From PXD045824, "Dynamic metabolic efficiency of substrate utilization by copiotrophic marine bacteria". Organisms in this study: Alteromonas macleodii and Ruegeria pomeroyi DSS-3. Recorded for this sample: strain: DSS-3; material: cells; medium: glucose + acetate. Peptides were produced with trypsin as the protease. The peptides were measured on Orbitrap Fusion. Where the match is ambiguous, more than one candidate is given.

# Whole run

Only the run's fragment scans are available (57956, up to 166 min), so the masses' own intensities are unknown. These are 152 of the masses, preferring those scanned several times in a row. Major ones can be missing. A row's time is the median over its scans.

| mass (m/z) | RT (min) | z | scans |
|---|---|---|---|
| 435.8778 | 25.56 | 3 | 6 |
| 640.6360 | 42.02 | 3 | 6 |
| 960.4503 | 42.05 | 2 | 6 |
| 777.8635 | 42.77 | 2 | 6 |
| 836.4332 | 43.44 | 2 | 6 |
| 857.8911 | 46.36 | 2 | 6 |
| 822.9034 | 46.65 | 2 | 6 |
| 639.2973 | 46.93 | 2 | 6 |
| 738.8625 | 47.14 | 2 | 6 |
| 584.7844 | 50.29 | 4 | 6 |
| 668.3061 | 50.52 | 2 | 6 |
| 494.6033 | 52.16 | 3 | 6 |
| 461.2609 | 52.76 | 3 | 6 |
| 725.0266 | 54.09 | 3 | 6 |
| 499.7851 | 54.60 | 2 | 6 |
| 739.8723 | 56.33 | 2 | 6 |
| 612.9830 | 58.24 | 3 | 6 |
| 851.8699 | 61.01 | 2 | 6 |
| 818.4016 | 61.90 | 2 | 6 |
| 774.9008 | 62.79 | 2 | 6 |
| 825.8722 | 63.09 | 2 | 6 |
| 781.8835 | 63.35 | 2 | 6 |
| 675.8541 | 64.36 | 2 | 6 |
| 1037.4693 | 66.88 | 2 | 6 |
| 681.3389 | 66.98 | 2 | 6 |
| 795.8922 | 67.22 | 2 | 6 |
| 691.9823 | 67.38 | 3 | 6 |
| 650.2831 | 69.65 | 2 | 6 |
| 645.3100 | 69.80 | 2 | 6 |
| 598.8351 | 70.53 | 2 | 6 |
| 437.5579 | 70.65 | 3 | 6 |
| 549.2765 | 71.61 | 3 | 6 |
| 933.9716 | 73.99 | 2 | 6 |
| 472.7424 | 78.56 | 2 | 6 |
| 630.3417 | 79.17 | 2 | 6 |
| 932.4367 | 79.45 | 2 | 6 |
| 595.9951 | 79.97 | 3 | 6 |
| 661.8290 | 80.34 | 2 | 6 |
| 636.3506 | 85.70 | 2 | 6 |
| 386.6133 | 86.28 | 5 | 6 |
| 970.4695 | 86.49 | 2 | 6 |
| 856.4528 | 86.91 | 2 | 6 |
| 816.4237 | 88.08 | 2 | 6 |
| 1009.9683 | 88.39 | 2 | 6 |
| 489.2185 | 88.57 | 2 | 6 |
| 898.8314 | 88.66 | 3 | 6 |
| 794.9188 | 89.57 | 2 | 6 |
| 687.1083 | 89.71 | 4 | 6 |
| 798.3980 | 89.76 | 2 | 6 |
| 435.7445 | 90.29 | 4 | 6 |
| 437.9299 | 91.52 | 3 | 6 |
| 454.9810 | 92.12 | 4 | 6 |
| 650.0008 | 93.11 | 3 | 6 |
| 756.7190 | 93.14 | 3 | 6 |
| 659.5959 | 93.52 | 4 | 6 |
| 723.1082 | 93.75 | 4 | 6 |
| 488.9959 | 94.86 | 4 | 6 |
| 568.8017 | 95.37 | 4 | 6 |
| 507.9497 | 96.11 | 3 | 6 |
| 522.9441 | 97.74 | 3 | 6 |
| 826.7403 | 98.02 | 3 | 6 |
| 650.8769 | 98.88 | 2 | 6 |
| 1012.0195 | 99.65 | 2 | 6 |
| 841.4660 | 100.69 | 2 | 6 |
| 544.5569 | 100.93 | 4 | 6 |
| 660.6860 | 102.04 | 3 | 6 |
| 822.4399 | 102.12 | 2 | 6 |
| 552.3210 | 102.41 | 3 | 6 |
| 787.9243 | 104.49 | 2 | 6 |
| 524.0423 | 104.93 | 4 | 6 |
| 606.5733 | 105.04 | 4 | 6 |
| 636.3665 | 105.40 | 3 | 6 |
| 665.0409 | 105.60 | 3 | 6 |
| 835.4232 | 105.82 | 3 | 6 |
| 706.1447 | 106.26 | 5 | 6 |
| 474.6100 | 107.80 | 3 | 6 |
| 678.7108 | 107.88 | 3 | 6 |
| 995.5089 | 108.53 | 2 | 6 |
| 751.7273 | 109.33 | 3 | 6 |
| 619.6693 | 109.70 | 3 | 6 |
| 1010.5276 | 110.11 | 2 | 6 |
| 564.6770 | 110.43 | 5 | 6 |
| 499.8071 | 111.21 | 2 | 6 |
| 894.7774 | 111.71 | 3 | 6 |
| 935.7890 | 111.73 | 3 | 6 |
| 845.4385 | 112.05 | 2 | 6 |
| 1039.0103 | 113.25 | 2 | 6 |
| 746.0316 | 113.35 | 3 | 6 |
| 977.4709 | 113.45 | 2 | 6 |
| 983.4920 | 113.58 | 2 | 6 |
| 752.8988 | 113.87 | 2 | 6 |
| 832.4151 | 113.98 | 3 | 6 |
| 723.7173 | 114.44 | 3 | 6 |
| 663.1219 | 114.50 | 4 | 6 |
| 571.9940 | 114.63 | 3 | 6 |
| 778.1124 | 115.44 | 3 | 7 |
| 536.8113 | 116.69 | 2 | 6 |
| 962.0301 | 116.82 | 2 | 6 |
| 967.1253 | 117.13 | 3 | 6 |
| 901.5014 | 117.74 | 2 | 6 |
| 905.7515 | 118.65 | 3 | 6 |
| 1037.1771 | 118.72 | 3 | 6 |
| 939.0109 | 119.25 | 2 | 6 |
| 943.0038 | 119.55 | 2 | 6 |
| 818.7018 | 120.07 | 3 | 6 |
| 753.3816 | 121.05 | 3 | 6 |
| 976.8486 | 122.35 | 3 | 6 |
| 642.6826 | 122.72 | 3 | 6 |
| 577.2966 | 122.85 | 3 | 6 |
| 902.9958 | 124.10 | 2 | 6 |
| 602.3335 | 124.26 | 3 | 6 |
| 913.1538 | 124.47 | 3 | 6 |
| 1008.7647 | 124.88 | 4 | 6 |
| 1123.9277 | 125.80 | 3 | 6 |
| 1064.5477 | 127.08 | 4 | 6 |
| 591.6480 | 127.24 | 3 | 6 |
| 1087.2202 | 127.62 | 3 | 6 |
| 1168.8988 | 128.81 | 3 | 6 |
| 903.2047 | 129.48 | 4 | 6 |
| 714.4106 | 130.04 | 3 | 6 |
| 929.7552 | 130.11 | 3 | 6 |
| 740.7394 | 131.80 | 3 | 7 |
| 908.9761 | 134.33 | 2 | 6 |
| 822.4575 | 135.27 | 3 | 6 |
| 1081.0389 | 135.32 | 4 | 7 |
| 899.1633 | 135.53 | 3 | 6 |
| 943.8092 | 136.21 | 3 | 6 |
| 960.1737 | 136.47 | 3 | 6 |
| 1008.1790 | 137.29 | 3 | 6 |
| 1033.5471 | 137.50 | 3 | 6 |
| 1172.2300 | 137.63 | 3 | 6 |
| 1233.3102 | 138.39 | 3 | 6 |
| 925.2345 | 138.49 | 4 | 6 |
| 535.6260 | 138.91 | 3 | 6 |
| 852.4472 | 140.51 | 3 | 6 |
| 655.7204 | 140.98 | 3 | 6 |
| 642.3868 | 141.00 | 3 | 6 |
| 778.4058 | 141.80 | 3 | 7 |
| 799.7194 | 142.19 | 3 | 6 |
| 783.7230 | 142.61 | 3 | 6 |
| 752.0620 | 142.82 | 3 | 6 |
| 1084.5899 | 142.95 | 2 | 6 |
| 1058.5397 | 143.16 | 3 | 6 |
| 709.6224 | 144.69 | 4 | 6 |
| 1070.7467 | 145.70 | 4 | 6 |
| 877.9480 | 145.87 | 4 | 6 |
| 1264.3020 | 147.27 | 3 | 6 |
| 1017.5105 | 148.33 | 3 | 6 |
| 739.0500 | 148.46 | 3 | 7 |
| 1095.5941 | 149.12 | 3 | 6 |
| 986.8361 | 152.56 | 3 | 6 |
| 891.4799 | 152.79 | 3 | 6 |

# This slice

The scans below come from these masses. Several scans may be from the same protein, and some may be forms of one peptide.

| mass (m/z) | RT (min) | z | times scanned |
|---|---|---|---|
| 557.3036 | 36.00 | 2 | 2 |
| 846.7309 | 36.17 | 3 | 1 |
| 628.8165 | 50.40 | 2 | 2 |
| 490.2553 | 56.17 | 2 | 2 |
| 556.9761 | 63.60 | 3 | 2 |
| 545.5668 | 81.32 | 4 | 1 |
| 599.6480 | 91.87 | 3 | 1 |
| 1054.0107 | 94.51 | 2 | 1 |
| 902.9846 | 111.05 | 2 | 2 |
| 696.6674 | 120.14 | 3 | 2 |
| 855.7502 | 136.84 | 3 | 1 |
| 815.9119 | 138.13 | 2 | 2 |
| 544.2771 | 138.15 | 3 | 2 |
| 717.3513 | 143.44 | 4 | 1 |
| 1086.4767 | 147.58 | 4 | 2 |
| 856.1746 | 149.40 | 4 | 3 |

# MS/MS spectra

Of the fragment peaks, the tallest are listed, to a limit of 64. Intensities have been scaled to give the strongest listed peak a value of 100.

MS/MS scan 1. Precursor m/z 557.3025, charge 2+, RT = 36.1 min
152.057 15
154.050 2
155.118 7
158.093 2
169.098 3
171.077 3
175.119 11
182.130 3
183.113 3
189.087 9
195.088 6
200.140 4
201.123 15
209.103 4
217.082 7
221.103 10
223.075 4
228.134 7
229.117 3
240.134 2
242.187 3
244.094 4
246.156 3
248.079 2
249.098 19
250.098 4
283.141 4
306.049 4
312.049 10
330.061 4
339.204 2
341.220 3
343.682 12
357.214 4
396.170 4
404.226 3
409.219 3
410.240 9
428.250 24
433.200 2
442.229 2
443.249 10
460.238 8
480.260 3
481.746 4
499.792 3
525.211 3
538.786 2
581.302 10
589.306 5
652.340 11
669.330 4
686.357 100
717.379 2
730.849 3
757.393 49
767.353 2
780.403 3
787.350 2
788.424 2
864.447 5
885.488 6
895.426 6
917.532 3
Match: DLKAPGQAGTR, firm
Protein: Polyamine ABC transporter, permease protein (SPO3474, Q5LMT8)
Ion assignments:
y1-NH3: 158.093
int AP: 169.098
y1: 175.119
int KA: 200.140
a2: 201.123
b2: 229.117
int LK: 242.187
int PGQ: 283.141
b3-H2O: 339.204
y7++: 343.682
b3: 357.214
y4: 404.226
b4-H2O: 410.240
b4: 428.250
y9++: 443.249
y10++: 499.792
y6: 589.306
y7-NH3: 669.330
y7: 686.357
y8: 757.393
y9: 885.488
Probable second peptide in the scan: SEDQATAYAR (2+), giving b2 217.082, y2 246.156, y3 409.219, y4 480.260, y5 581.302, y6 652.340, y7 780.403, y8 895.426

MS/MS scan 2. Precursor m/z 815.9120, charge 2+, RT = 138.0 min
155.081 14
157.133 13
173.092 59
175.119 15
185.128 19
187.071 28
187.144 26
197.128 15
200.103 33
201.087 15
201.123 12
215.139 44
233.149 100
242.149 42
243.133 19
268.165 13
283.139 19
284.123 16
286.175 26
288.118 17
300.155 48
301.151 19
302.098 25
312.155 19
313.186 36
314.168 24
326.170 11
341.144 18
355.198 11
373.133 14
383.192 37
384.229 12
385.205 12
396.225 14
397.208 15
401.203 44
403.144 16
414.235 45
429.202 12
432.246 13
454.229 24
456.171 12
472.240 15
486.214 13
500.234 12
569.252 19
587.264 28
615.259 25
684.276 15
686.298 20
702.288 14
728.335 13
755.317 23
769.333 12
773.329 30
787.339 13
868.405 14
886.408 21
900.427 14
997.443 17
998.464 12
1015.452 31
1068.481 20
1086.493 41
Match: ADLTADDALEALQATL, firm
Protein: 5'-nucleotidase SurE (surE, Q5LQ08)
Ion assignments:
int TA-H2O: 155.081
int AL-CO: 157.133
int TA: 173.092
int AL: 185.128
b2: 187.071
int QA: 200.103
int EA: 201.087
y2-H2O: 215.139
y2: 233.149
int LQ: 242.149
int LE: 243.133
int QAT-H2O: 283.139
y3-H2O: 286.175
int TAD: 288.118
b3: 300.155
int QAT: 301.151
int ADD: 302.098
int ALQ: 313.186
int ALE: 314.168
int ADDA: 373.133
b4-H2O: 383.192
int ALEA: 385.205
b4: 401.203
int TADD: 403.144
y4-H2O: 414.235
y4: 432.246
b5-H2O: 454.229
b5: 472.240
b6-H2O: 569.252
b6: 587.264
b7-H2O: 684.276
b7: 702.288
b8-H2O: 755.317
b8: 773.329
b9-H2O: 868.405
b9: 886.408
b10-H2O: 997.443
b10: 1015.452
b11-H2O: 1068.481
b11: 1086.493

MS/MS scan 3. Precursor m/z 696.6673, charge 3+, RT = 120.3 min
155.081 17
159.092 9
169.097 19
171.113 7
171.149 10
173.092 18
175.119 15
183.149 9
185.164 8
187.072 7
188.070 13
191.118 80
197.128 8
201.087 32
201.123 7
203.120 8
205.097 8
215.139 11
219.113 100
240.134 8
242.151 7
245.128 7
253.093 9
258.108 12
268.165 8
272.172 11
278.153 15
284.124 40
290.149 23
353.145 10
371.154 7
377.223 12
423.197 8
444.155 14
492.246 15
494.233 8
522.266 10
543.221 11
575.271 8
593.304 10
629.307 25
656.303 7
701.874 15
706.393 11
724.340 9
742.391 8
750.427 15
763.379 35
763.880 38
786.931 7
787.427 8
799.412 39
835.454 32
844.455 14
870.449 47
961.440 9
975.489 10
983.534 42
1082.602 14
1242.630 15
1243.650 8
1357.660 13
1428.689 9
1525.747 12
Match: FAAEGSPADC(cam)VLAGLHDVMK, firm
Protein: 5'-nucleotidase SurE (surE, Q5LQ08)
Ion assignments:
int PA: 169.097
int GL: 171.113
int AE-CO: 173.092
int EG: 187.072
a2: 191.118
int AE: 201.087
b2: 219.113
int LAG: 242.151
int HD: 253.093
int AEG: 258.108
y2: 278.153
int PAD: 284.124
b3: 290.149
int EGSP: 371.154
y3: 377.223
int GLHD: 423.197
int PADC(cam): 444.155
y4: 492.246
int PADC(cam)V: 543.221
y5: 629.307
int PADC(cam)VL: 656.303
y6: 742.391
y14++: 763.379
y14++ M+1: 763.880
y7: 799.412
y8: 870.449
y9: 983.534
y10: 1082.602
y11: 1242.630
y12: 1357.660
y13: 1428.689
y14: 1525.747

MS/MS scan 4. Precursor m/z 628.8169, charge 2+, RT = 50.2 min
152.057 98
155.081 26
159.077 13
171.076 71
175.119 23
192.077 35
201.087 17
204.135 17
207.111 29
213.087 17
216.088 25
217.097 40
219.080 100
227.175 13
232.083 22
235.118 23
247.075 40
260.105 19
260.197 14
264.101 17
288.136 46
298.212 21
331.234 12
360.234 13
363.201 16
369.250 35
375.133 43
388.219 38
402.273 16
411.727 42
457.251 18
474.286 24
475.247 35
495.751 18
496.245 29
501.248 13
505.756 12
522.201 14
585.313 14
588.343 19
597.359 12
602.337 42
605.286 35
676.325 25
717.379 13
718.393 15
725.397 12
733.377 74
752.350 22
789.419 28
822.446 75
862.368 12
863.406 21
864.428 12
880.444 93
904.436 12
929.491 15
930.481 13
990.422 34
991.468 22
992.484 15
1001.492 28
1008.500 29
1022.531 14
Match: FSAEPHLSPSGK, firm
Protein: 5'-nucleotidase SurE (surE, Q5LQ08)
Ion assignments:
y2: 204.135
a2: 207.111
b2-H2O: 217.097
b3-H2O: 288.136
y7++: 363.201
y4: 388.219
y8++: 411.727
y5: 475.247
y6: 588.343
y7: 725.397
y8: 822.446
y10: 1022.531

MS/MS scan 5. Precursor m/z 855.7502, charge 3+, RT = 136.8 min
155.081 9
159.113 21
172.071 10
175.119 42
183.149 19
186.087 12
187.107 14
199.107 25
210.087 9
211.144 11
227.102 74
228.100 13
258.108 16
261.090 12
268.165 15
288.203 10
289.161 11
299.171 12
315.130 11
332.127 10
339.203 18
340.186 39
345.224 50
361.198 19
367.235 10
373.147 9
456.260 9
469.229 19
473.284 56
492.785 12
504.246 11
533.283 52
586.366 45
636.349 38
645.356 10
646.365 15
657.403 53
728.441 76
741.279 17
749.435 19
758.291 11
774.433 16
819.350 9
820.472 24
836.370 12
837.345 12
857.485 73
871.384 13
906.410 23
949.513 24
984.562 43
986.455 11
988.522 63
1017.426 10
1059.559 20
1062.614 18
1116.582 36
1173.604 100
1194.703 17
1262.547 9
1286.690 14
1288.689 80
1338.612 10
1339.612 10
Match: GNNSAENALYSGTLGGAMEAALQGLR, firm
Protein: 5'-nucleotidase SurE (surE, Q5LQ08)
Ion assignments:
b2: 172.071
y1: 175.119
int NA: 186.087
int ME: 261.090
y2: 288.203
int NAL: 299.171
int AEN: 315.130
int AME: 332.127
y3: 345.224
b4: 373.147
y4-NH3: 456.260
y4: 473.284
y5: 586.366
y6: 657.403
y7: 728.441
b8-NH3: 741.279
y8: 857.485
b9: 871.384
y9: 988.522
b10-NH3: 1017.426
y10: 1059.559
y11: 1116.582
y12: 1173.604
y13: 1286.690
Probable second peptide in the scan: SVTSFEANPELVPEIEALYALNR (3+), giving b2 187.107, y2 289.161, y5 636.349, y6 749.435, y7 820.472, y8 949.513, y11 1288.689

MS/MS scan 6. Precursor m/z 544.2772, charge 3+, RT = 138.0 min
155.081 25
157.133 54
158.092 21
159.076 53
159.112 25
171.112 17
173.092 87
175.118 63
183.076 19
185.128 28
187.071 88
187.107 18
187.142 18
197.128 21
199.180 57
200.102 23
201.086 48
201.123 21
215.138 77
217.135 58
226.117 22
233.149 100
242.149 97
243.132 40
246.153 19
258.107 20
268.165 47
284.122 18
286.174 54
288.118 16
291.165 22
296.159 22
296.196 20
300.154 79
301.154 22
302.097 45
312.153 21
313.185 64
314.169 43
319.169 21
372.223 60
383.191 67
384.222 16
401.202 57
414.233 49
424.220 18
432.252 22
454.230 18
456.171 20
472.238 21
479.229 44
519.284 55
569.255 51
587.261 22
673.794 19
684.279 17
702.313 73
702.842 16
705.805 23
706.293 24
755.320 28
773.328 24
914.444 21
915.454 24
The same neutral mass as scan 2, in a different charge state and at about the same time. Recurring here: that scan's b2, b3, b4, b5, b6, b8 and y2.
Match: ADLTADDALEALQATL, firm
Protein: 5'-nucleotidase SurE (surE, Q5LQ08)
Ion assignments:
a2: 159.076
b2: 187.071
y2-H2O: 215.138
y2: 233.149
y3-H2O: 286.174
int TAD: 288.118
int ALE-H2O: 296.159
b3: 300.154
int ADD: 302.097
int ALQ: 313.185
int ALE: 314.169
b4-H2O: 383.191
int ALQA: 384.222
b4: 401.202
y4-H2O: 414.233
b5-H2O: 454.230
b5: 472.238
b6-H2O: 569.255
b6: 587.261
b7-H2O: 684.279
b8-H2O: 755.320
b8: 773.328

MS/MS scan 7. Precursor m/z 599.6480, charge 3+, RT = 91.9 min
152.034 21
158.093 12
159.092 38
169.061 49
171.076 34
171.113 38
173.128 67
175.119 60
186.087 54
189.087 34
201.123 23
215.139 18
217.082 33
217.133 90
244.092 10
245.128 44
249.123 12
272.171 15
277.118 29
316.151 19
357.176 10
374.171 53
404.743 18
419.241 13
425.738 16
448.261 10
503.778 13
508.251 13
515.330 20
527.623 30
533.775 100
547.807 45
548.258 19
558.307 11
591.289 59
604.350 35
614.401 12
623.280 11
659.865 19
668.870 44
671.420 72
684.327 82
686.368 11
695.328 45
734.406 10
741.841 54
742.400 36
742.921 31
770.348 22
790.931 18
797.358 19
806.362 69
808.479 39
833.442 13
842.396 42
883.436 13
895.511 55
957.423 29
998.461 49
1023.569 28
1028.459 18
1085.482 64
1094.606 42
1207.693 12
Match: TDPFEIAQSHGVQVIR, firm
Protein: 5'-nucleotidase SurE (surE, Q5LQ08)
Ion assignments:
y1-NH3: 158.093
y1: 175.119
a2: 189.087
b2: 217.082
int PFE: 374.171
y7++: 404.743
y8++: 448.261
y9-NH3++: 503.778
y4: 515.330
y14+++: 527.623
y10++: 547.807
y11++: 604.350
y5: 614.401
y12-H2O++: 659.865
y12++: 668.870
y6: 671.420
y13++: 742.400
y14++: 790.931
y7: 808.479
y8: 895.511
y9: 1023.569
y10: 1094.606
y11: 1207.693
Probable second peptide in the scan: IGADFFNC(cam)VR (2+), giving b2 171.113, b4 357.176, y4 548.258, y5 695.328, y6 842.396, y7 957.423, y8 1028.459, y9 1085.482

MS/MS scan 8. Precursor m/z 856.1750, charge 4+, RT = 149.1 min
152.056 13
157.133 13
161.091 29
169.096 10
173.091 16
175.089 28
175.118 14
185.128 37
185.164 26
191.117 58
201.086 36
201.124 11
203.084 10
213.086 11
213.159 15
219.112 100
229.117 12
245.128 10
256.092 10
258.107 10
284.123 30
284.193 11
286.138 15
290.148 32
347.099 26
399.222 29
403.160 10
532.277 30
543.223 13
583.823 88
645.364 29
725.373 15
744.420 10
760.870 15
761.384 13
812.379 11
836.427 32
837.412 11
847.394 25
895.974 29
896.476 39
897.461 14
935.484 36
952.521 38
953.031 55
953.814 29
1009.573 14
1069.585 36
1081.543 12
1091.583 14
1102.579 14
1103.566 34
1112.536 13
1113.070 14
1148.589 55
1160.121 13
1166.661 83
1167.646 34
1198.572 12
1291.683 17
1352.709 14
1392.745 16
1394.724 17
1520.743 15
Match: FAAEGSPADC(cam)VLAGLHDVMKDAPPDLVLSGVNR, good
Protein: 5'-nucleotidase SurE (surE, Q5LQ08)
Ion assignments:
y1: 175.118
a2: 191.117
b2: 219.112
int AEG: 258.107
int PAD: 284.123
int VLA: 284.193
b3: 290.148
int ADC(cam): 347.099
y5: 532.277
int PADC(cam)V: 543.223
y11++: 583.823
y6: 645.364
y7: 744.420
b17-H2O++: 847.394
y27+++: 953.814
y10: 1069.585
y21++: 1102.579
y11: 1166.661
y13: 1352.709

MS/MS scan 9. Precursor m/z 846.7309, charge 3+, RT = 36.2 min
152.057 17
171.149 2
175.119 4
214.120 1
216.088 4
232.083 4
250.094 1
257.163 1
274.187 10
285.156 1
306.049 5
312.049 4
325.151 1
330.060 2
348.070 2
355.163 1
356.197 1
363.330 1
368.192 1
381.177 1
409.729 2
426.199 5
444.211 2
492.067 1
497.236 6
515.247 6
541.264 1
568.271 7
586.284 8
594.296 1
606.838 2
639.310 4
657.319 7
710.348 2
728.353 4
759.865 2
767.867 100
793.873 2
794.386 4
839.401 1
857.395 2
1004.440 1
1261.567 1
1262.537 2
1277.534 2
Match: unknown

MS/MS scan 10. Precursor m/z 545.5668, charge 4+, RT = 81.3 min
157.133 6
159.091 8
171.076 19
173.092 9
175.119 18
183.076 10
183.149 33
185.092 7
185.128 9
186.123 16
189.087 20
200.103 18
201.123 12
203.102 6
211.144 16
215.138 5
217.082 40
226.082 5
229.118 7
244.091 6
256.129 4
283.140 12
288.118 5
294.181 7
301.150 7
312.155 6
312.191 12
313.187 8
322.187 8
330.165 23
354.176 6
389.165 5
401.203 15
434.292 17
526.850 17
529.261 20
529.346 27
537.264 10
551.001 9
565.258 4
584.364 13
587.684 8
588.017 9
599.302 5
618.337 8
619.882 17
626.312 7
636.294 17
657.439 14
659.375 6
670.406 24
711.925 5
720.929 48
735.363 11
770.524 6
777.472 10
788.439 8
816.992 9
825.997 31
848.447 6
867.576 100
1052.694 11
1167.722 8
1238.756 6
Match: TDIAQPLTTADGKPLKGALLR, firm
Protein: Polyamine ABC transporter, permease protein (SPO3474, Q5LMT8)
Ion assignments:
int IA-CO: 157.133
int TA: 173.092
y1: 175.119
int PL-CO: 183.149
int TT-H2O: 185.092
int IA: 185.128
int GK: 186.123
a2: 189.087
int AQ: 200.103
int DI-CO: 201.123
int TT: 203.102
int PL: 211.144
int LT: 215.138
b2: 217.082
int DI: 229.118
int TAD: 288.118
int PLT-H2O: 294.181
int DGK: 301.150
b3-H2O: 312.155
int PLT: 312.191
int IAQ: 313.187
b3: 330.165
int TTAD: 389.165
b4: 401.203
y8++: 434.292
y10++: 526.850
b5: 529.261
y5: 529.346
y16+++: 551.001
y11++: 584.364
int PLTTAD: 599.302
y12++: 619.882
b6: 626.312
y6: 657.439
y13++: 670.406
y14-H2O++: 711.925
y14++: 720.929
y7: 770.524
y15++: 777.472
y16-H2O++: 816.992
y16++: 825.997
y8: 867.576
y10: 1052.694
y11: 1167.722
y12: 1238.756
Probable second peptide in the scan: QDIVAQMMR (2+), giving b2 244.091, y4 565.258, y5 636.294, y6 735.363, y7 848.447

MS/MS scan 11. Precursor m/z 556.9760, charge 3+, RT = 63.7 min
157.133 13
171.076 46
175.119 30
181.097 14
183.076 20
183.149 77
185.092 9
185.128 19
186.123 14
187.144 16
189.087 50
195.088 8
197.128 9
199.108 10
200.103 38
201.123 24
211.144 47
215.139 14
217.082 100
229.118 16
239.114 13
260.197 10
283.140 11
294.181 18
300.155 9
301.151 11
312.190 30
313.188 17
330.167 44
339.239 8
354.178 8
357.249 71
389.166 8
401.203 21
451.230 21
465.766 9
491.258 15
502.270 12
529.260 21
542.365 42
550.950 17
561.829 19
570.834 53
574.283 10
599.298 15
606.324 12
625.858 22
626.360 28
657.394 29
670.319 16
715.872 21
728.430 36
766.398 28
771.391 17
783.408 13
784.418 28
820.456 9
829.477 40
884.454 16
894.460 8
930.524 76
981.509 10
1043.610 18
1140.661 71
Compared with scan 10, the neutral mass is about 510.33 Da lighter. Shared peaks include scan 10's b2, b3, b4 and b5. Shifted by that mass: scan 10's y7 to 260.197 (y2 here), y8 to 357.249 (y3 here), y10 to 542.365 (y5 here), y11 to 657.394 (y6 here), y12 to 728.430 (y7 here).
Match: TDIAQPLTTADGKPLK, firm
Protein: Polyamine ABC transporter, permease protein (SPO3474, Q5LMT8)
Ion assignments:
int IA-CO: 157.133
int PL-CO: 183.149
int IA: 185.128
int GK: 186.123
int LT-CO: 187.144
a2: 189.087
int LT-H2O: 197.128
int AQ: 200.103
int DI-CO: 201.123
int PL: 211.144
int LT: 215.139
b2: 217.082
int DI: 229.118
y2: 260.197
int PLT-H2O: 294.181
int DIA: 300.155
int DGK: 301.151
int PLT: 312.190
int IAQ: 313.188
b3: 330.167
y3-H2O: 339.239
y3: 357.249
int TTAD: 389.166
b4: 401.203
y9++: 465.766
b5: 529.260
y5: 542.365
y11-H2O++: 561.829
y11++: 570.834
y12-H2O++: 625.858
y12-H2O++ M+1: 626.360
y6: 657.394
y7: 728.430
y8: 829.477
y9: 930.524
y10: 1043.610
y11: 1140.661

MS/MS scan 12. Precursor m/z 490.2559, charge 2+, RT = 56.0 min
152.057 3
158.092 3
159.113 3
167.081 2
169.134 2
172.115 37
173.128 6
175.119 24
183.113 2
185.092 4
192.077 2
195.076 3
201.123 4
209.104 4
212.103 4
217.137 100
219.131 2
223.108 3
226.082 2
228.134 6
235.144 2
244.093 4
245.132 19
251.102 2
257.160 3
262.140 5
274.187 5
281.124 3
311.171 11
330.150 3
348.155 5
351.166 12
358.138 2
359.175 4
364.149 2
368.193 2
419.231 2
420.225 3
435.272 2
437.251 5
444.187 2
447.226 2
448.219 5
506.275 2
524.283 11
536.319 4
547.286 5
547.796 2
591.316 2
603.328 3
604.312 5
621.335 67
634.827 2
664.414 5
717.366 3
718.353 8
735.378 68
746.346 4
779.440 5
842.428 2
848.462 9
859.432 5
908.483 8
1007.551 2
Match: MINPSYVR, firm
Protein: Polyamine ABC transporter, permease protein (SPO3474, Q5LMT8)
Ion assignments:
y1-NH3: 158.092
int PS-H2O: 167.081
y1: 175.119
int PS: 185.092
int NP: 212.103
a2: 217.137
int SY-CO: 223.108
int IN: 228.134
b2: 245.132
int SY: 251.102
y2-NH3: 257.160
y2: 274.187
y5++: 311.171
int PSY: 348.155
b3: 359.175
y6++: 368.193
y3-NH3: 420.225
y3: 437.251
int PSYV: 447.226
y4-H2O: 506.275
y4: 524.283
y5-H2O: 603.328
y5-NH3: 604.312
y5: 621.335
y6-H2O: 717.366
y6-NH3: 718.353
y6: 735.378
y7: 848.462
Probable second peptide in the scan: VTSSSVEDKTFIR (3+), giving b2 201.123, y3 435.272, y4 536.319, y5 664.414, y6 779.440, y7 908.483, y8 1007.551

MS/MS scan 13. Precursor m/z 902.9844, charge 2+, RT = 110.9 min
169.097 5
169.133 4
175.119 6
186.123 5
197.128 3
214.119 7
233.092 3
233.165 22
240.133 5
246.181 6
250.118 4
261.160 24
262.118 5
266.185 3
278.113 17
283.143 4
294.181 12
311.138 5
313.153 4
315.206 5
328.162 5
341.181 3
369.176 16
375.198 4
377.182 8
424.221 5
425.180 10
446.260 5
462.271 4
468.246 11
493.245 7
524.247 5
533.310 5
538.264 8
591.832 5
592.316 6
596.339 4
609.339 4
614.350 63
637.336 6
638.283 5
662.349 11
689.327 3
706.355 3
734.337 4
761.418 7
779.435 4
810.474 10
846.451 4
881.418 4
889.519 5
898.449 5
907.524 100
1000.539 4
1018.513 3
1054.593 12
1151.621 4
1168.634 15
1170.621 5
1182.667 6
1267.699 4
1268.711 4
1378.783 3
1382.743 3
Match: LFYNVNFPPVPAAEVK, firm
Protein: 5'-nucleotidase SurE (surE, Q5LQ08)
Ion assignments:
int PA: 169.097
int PV-CO: 169.133
int NV-CO: 186.123
int PV: 197.128
int NV: 214.119
a2: 233.165
int PAA: 240.133
y2: 246.181
int YN-CO: 250.118
b2: 261.160
int NF: 262.118
int YN: 278.113
int FY-CO: 283.143
int PPV: 294.181
int FY: 311.138
int NVN: 328.162
int PAAE: 369.176
int YNV: 377.182
b3: 424.221
int FYN: 425.180
y4: 446.260
int PPVPA: 462.271
int PAAEV: 468.246
int FYNV: 524.247
int PPVPAA: 533.310
b4: 538.264
y6-H2O: 596.339
a5: 609.339
y6: 614.350
b5: 637.336
y8: 810.474
y15++: 846.451
b7-NH3: 881.418
y9-H2O: 889.519
b7: 898.449
y9: 907.524
y10: 1054.593
y11-NH3: 1151.621
y11: 1168.634
y12: 1267.699
y12 M+1: 1268.711

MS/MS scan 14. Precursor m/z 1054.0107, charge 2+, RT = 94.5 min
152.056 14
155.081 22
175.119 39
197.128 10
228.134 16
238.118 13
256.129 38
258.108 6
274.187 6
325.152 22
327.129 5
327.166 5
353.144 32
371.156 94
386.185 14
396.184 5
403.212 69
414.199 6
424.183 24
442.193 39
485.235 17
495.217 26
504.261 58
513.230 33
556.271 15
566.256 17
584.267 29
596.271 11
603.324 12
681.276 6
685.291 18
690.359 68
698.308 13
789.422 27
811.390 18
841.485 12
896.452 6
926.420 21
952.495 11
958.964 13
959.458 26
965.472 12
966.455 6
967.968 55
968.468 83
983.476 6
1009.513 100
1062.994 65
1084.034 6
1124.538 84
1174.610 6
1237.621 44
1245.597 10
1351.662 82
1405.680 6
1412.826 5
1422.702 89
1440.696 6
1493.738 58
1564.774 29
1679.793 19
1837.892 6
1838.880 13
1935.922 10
Match: TAPGTDAAANLDGYVSVTPMR, firm
Protein: 5'-nucleotidase SurE (surE, Q5LQ08)
Ion assignments:
b2-H2O: 155.081
y1: 175.119
int NL: 228.134
int PGT-H2O: 238.118
int PGT: 256.129
int DAA: 258.108
b4: 327.166
int PGTD: 371.156
y3-NH3: 386.185
y3: 403.212
int ANLD: 414.199
int PGTDA: 442.193
y4: 504.261
int PGTDAA: 513.230
b7-H2O: 596.271
y5: 603.324
y6: 690.359
y7: 789.422
y8: 952.495
y19-H2O++: 958.964
y19-NH3++: 959.458
b11-H2O: 965.472
b11-NH3: 966.455
y19++: 967.968
y19++ M+1: 968.468
b11: 983.476
y9: 1009.513
y10: 1124.538
y11: 1237.621
y12: 1351.662
y13-NH3: 1405.680
y13: 1422.702
y14: 1493.738
y15: 1564.774
y16: 1679.793

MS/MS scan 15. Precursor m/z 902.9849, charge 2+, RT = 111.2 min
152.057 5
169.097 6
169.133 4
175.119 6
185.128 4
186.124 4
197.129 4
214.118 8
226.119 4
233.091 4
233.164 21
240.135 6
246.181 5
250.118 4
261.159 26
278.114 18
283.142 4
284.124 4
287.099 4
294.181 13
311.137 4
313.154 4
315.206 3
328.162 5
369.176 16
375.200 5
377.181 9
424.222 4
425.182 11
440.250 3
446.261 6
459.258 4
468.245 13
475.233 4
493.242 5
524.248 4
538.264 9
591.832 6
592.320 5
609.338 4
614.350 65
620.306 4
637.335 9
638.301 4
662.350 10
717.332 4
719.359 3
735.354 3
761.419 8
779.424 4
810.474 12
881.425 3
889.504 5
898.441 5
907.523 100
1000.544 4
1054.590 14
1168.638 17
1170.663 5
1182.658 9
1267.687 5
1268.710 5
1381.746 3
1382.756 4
Same precursor as scan 13 and at about the same time. Shared peaks include that scan's b7, y2, y4, y6, y8, y9, y10 and y11.
Match: LFYNVNFPPVPAAEVK, firm
Protein: 5'-nucleotidase SurE (surE, Q5LQ08)
Ion assignments:
int PA: 169.097
int PV-CO: 169.133
int NV-CO: 186.124
int PV: 197.129
int NV: 214.118
a2: 233.164
int PAA: 240.135
y2: 246.181
int YN-CO: 250.118
b2: 261.159
int YN: 278.114
int FY-CO: 283.142
int PPV: 294.181
int FY: 311.137
int NVN: 328.162
int PAAE: 369.176
int YNV: 377.181
b3: 424.222
int FYN: 425.182
y4: 446.261
int PAAEV: 468.245
int NVNF: 475.233
int FYNV: 524.248
b4: 538.264
a5: 609.338
y6: 614.350
b5-NH3: 620.306
b5: 637.335
y8: 810.474
b7-NH3: 881.425
y9-H2O: 889.504
b7: 898.441
y9: 907.523
y10: 1054.590
y11: 1168.638
y13: 1381.746
y13 M+1: 1382.756

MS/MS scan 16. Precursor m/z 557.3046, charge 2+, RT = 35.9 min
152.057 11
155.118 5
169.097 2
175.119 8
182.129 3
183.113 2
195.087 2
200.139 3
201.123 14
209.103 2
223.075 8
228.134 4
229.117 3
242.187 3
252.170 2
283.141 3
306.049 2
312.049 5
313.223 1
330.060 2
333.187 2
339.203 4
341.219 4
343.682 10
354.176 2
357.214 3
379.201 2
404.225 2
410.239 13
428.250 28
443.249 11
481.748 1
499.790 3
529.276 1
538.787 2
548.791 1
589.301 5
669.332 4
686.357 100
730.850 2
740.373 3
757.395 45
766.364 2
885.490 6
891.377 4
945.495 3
The same precursor as scan 1 and at about the same time. The peaks in common include scan 1's y4, y6, y7, y7++, y8, y9, y9++ and y10++.
Match: DLKAPGQAGTR, firm
Protein: Polyamine ABC transporter, permease protein (SPO3474, Q5LMT8)
Ion assignments:
int AP: 169.097
y1: 175.119
int KA: 200.139
a2: 201.123
b2: 229.117
int LK: 242.187
int PGQ: 283.141
int LKA: 313.223
y3: 333.187
b3-H2O: 339.203
y7++: 343.682
int APGQ: 354.176
b3: 357.214
y8++: 379.201
y4: 404.225
b4-H2O: 410.239
b4: 428.250
y9++: 443.249
y10++: 499.790
p-NH3++: 548.791
y6: 589.301
y7-NH3: 669.332
y7: 686.357
y8-NH3: 740.373
y8: 757.395
y9: 885.490

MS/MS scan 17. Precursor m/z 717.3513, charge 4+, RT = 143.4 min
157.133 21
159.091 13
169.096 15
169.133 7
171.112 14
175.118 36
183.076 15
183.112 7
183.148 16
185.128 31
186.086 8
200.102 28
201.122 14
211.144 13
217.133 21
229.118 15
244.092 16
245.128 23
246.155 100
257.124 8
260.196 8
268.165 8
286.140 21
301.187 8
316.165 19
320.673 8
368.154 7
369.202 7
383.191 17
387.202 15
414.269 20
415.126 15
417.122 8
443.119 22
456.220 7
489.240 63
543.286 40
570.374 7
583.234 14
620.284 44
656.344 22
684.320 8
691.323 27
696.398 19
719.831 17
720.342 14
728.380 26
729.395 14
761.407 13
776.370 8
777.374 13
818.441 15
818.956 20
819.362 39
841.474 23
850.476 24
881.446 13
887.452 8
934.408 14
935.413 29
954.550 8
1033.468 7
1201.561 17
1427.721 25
Match: no reliable match

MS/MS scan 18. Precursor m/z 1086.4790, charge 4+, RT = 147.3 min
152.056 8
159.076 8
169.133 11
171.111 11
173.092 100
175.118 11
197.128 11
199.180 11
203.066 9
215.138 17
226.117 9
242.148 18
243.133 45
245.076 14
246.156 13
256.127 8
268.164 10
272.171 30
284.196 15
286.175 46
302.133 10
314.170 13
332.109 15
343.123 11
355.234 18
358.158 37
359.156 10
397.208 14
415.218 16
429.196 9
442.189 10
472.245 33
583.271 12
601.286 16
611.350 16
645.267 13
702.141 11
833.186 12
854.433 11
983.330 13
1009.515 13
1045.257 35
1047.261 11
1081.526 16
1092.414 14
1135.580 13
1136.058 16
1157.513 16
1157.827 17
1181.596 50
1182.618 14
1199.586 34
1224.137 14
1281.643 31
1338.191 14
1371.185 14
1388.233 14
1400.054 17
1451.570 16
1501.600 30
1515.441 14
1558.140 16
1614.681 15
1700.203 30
Match: no peptide assigned

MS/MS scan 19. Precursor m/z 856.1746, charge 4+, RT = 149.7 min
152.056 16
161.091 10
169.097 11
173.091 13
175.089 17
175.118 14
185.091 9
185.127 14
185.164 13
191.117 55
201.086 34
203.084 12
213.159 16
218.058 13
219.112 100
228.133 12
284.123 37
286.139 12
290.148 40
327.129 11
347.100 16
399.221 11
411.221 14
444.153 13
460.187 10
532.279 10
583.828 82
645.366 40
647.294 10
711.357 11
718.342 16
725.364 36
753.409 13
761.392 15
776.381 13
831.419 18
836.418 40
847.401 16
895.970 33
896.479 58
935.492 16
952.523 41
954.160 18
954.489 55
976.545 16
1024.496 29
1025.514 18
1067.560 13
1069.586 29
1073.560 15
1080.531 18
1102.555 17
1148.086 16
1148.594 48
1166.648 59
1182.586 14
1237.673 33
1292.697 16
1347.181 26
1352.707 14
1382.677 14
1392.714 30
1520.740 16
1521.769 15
Same precursor as scan 8. The peaks in common include scan 8's y1, y5, y6, y10, y11, y11++, y13 and y21++.
Match: FAAEGSPADC(cam)VLAGLHDVMKDAPPDLVLSGVNR, good
Protein: 5'-nucleotidase SurE (surE, Q5LQ08)
Ion assignments:
y1: 175.118
a2: 191.117
b2: 219.112
int PAD: 284.123
b3: 290.148
int ADC(cam): 347.100
int PADC(cam): 444.153
y5: 532.279
y11++: 583.828
y6: 645.366
y10: 1069.586
y21++: 1102.555
y11: 1166.648
y12: 1237.673
y13: 1352.707

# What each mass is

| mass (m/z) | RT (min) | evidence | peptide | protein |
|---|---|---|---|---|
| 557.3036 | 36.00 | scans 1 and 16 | DLKAPGQAGTR | Polyamine ABC transporter, permease protein (Q5LMT8) |
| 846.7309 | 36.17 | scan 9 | unassigned | - |
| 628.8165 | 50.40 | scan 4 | FSAEPHLSPSGK | surE |
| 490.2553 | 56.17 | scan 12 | MINPSYVR | Polyamine ABC transporter, permease protein (Q5LMT8) |
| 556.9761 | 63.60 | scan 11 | TDIAQPLTTADGKPLK | Polyamine ABC transporter, permease protein (Q5LMT8) |
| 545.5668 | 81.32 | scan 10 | TDIAQPLTTADGKPLKGALLR | Polyamine ABC transporter, permease protein (Q5LMT8) |
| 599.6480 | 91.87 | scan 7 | TDPFEIAQSHGVQVIR | surE |
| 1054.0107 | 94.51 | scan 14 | TAPGTDAAANLDGYVSVTPMR | surE |
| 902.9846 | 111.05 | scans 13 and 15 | LFYNVNFPPVPAAEVK | surE |
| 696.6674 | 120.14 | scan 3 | FAAEGSPADC(cam)VLAGLHDVMK | surE |
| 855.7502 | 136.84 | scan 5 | GNNSAENALYSGTLGGAMEAALQGLR | surE |
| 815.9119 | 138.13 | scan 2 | ADLTADDALEALQATL | surE |
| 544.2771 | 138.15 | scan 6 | ADLTADDALEALQATL | surE |
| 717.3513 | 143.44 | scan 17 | unassigned | - |
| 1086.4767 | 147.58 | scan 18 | unassigned | - |
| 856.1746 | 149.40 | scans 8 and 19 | FAAEGSPADC(cam)VLAGLHDVMKDAPPDLVLSGVNR | surE |

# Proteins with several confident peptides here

- Scans 1, 10, 11, 12 and 16: 4 peptides of Polyamine ABC transporter, permease protein (SPO3474, Q5LMT8). These scans cover residues 2-22, 111-121 and 319-326 of its 427 residues.
- Scans 2, 3, 4, 5, 6, 7, 8, 13, 14, 15 and 19: 8 peptides of 5'-nucleotidase SurE (surE, Q5LQ08). These scans cover residues 65-123, 139-154, 169-184, 199-210 and 224-260 of its 260 residues.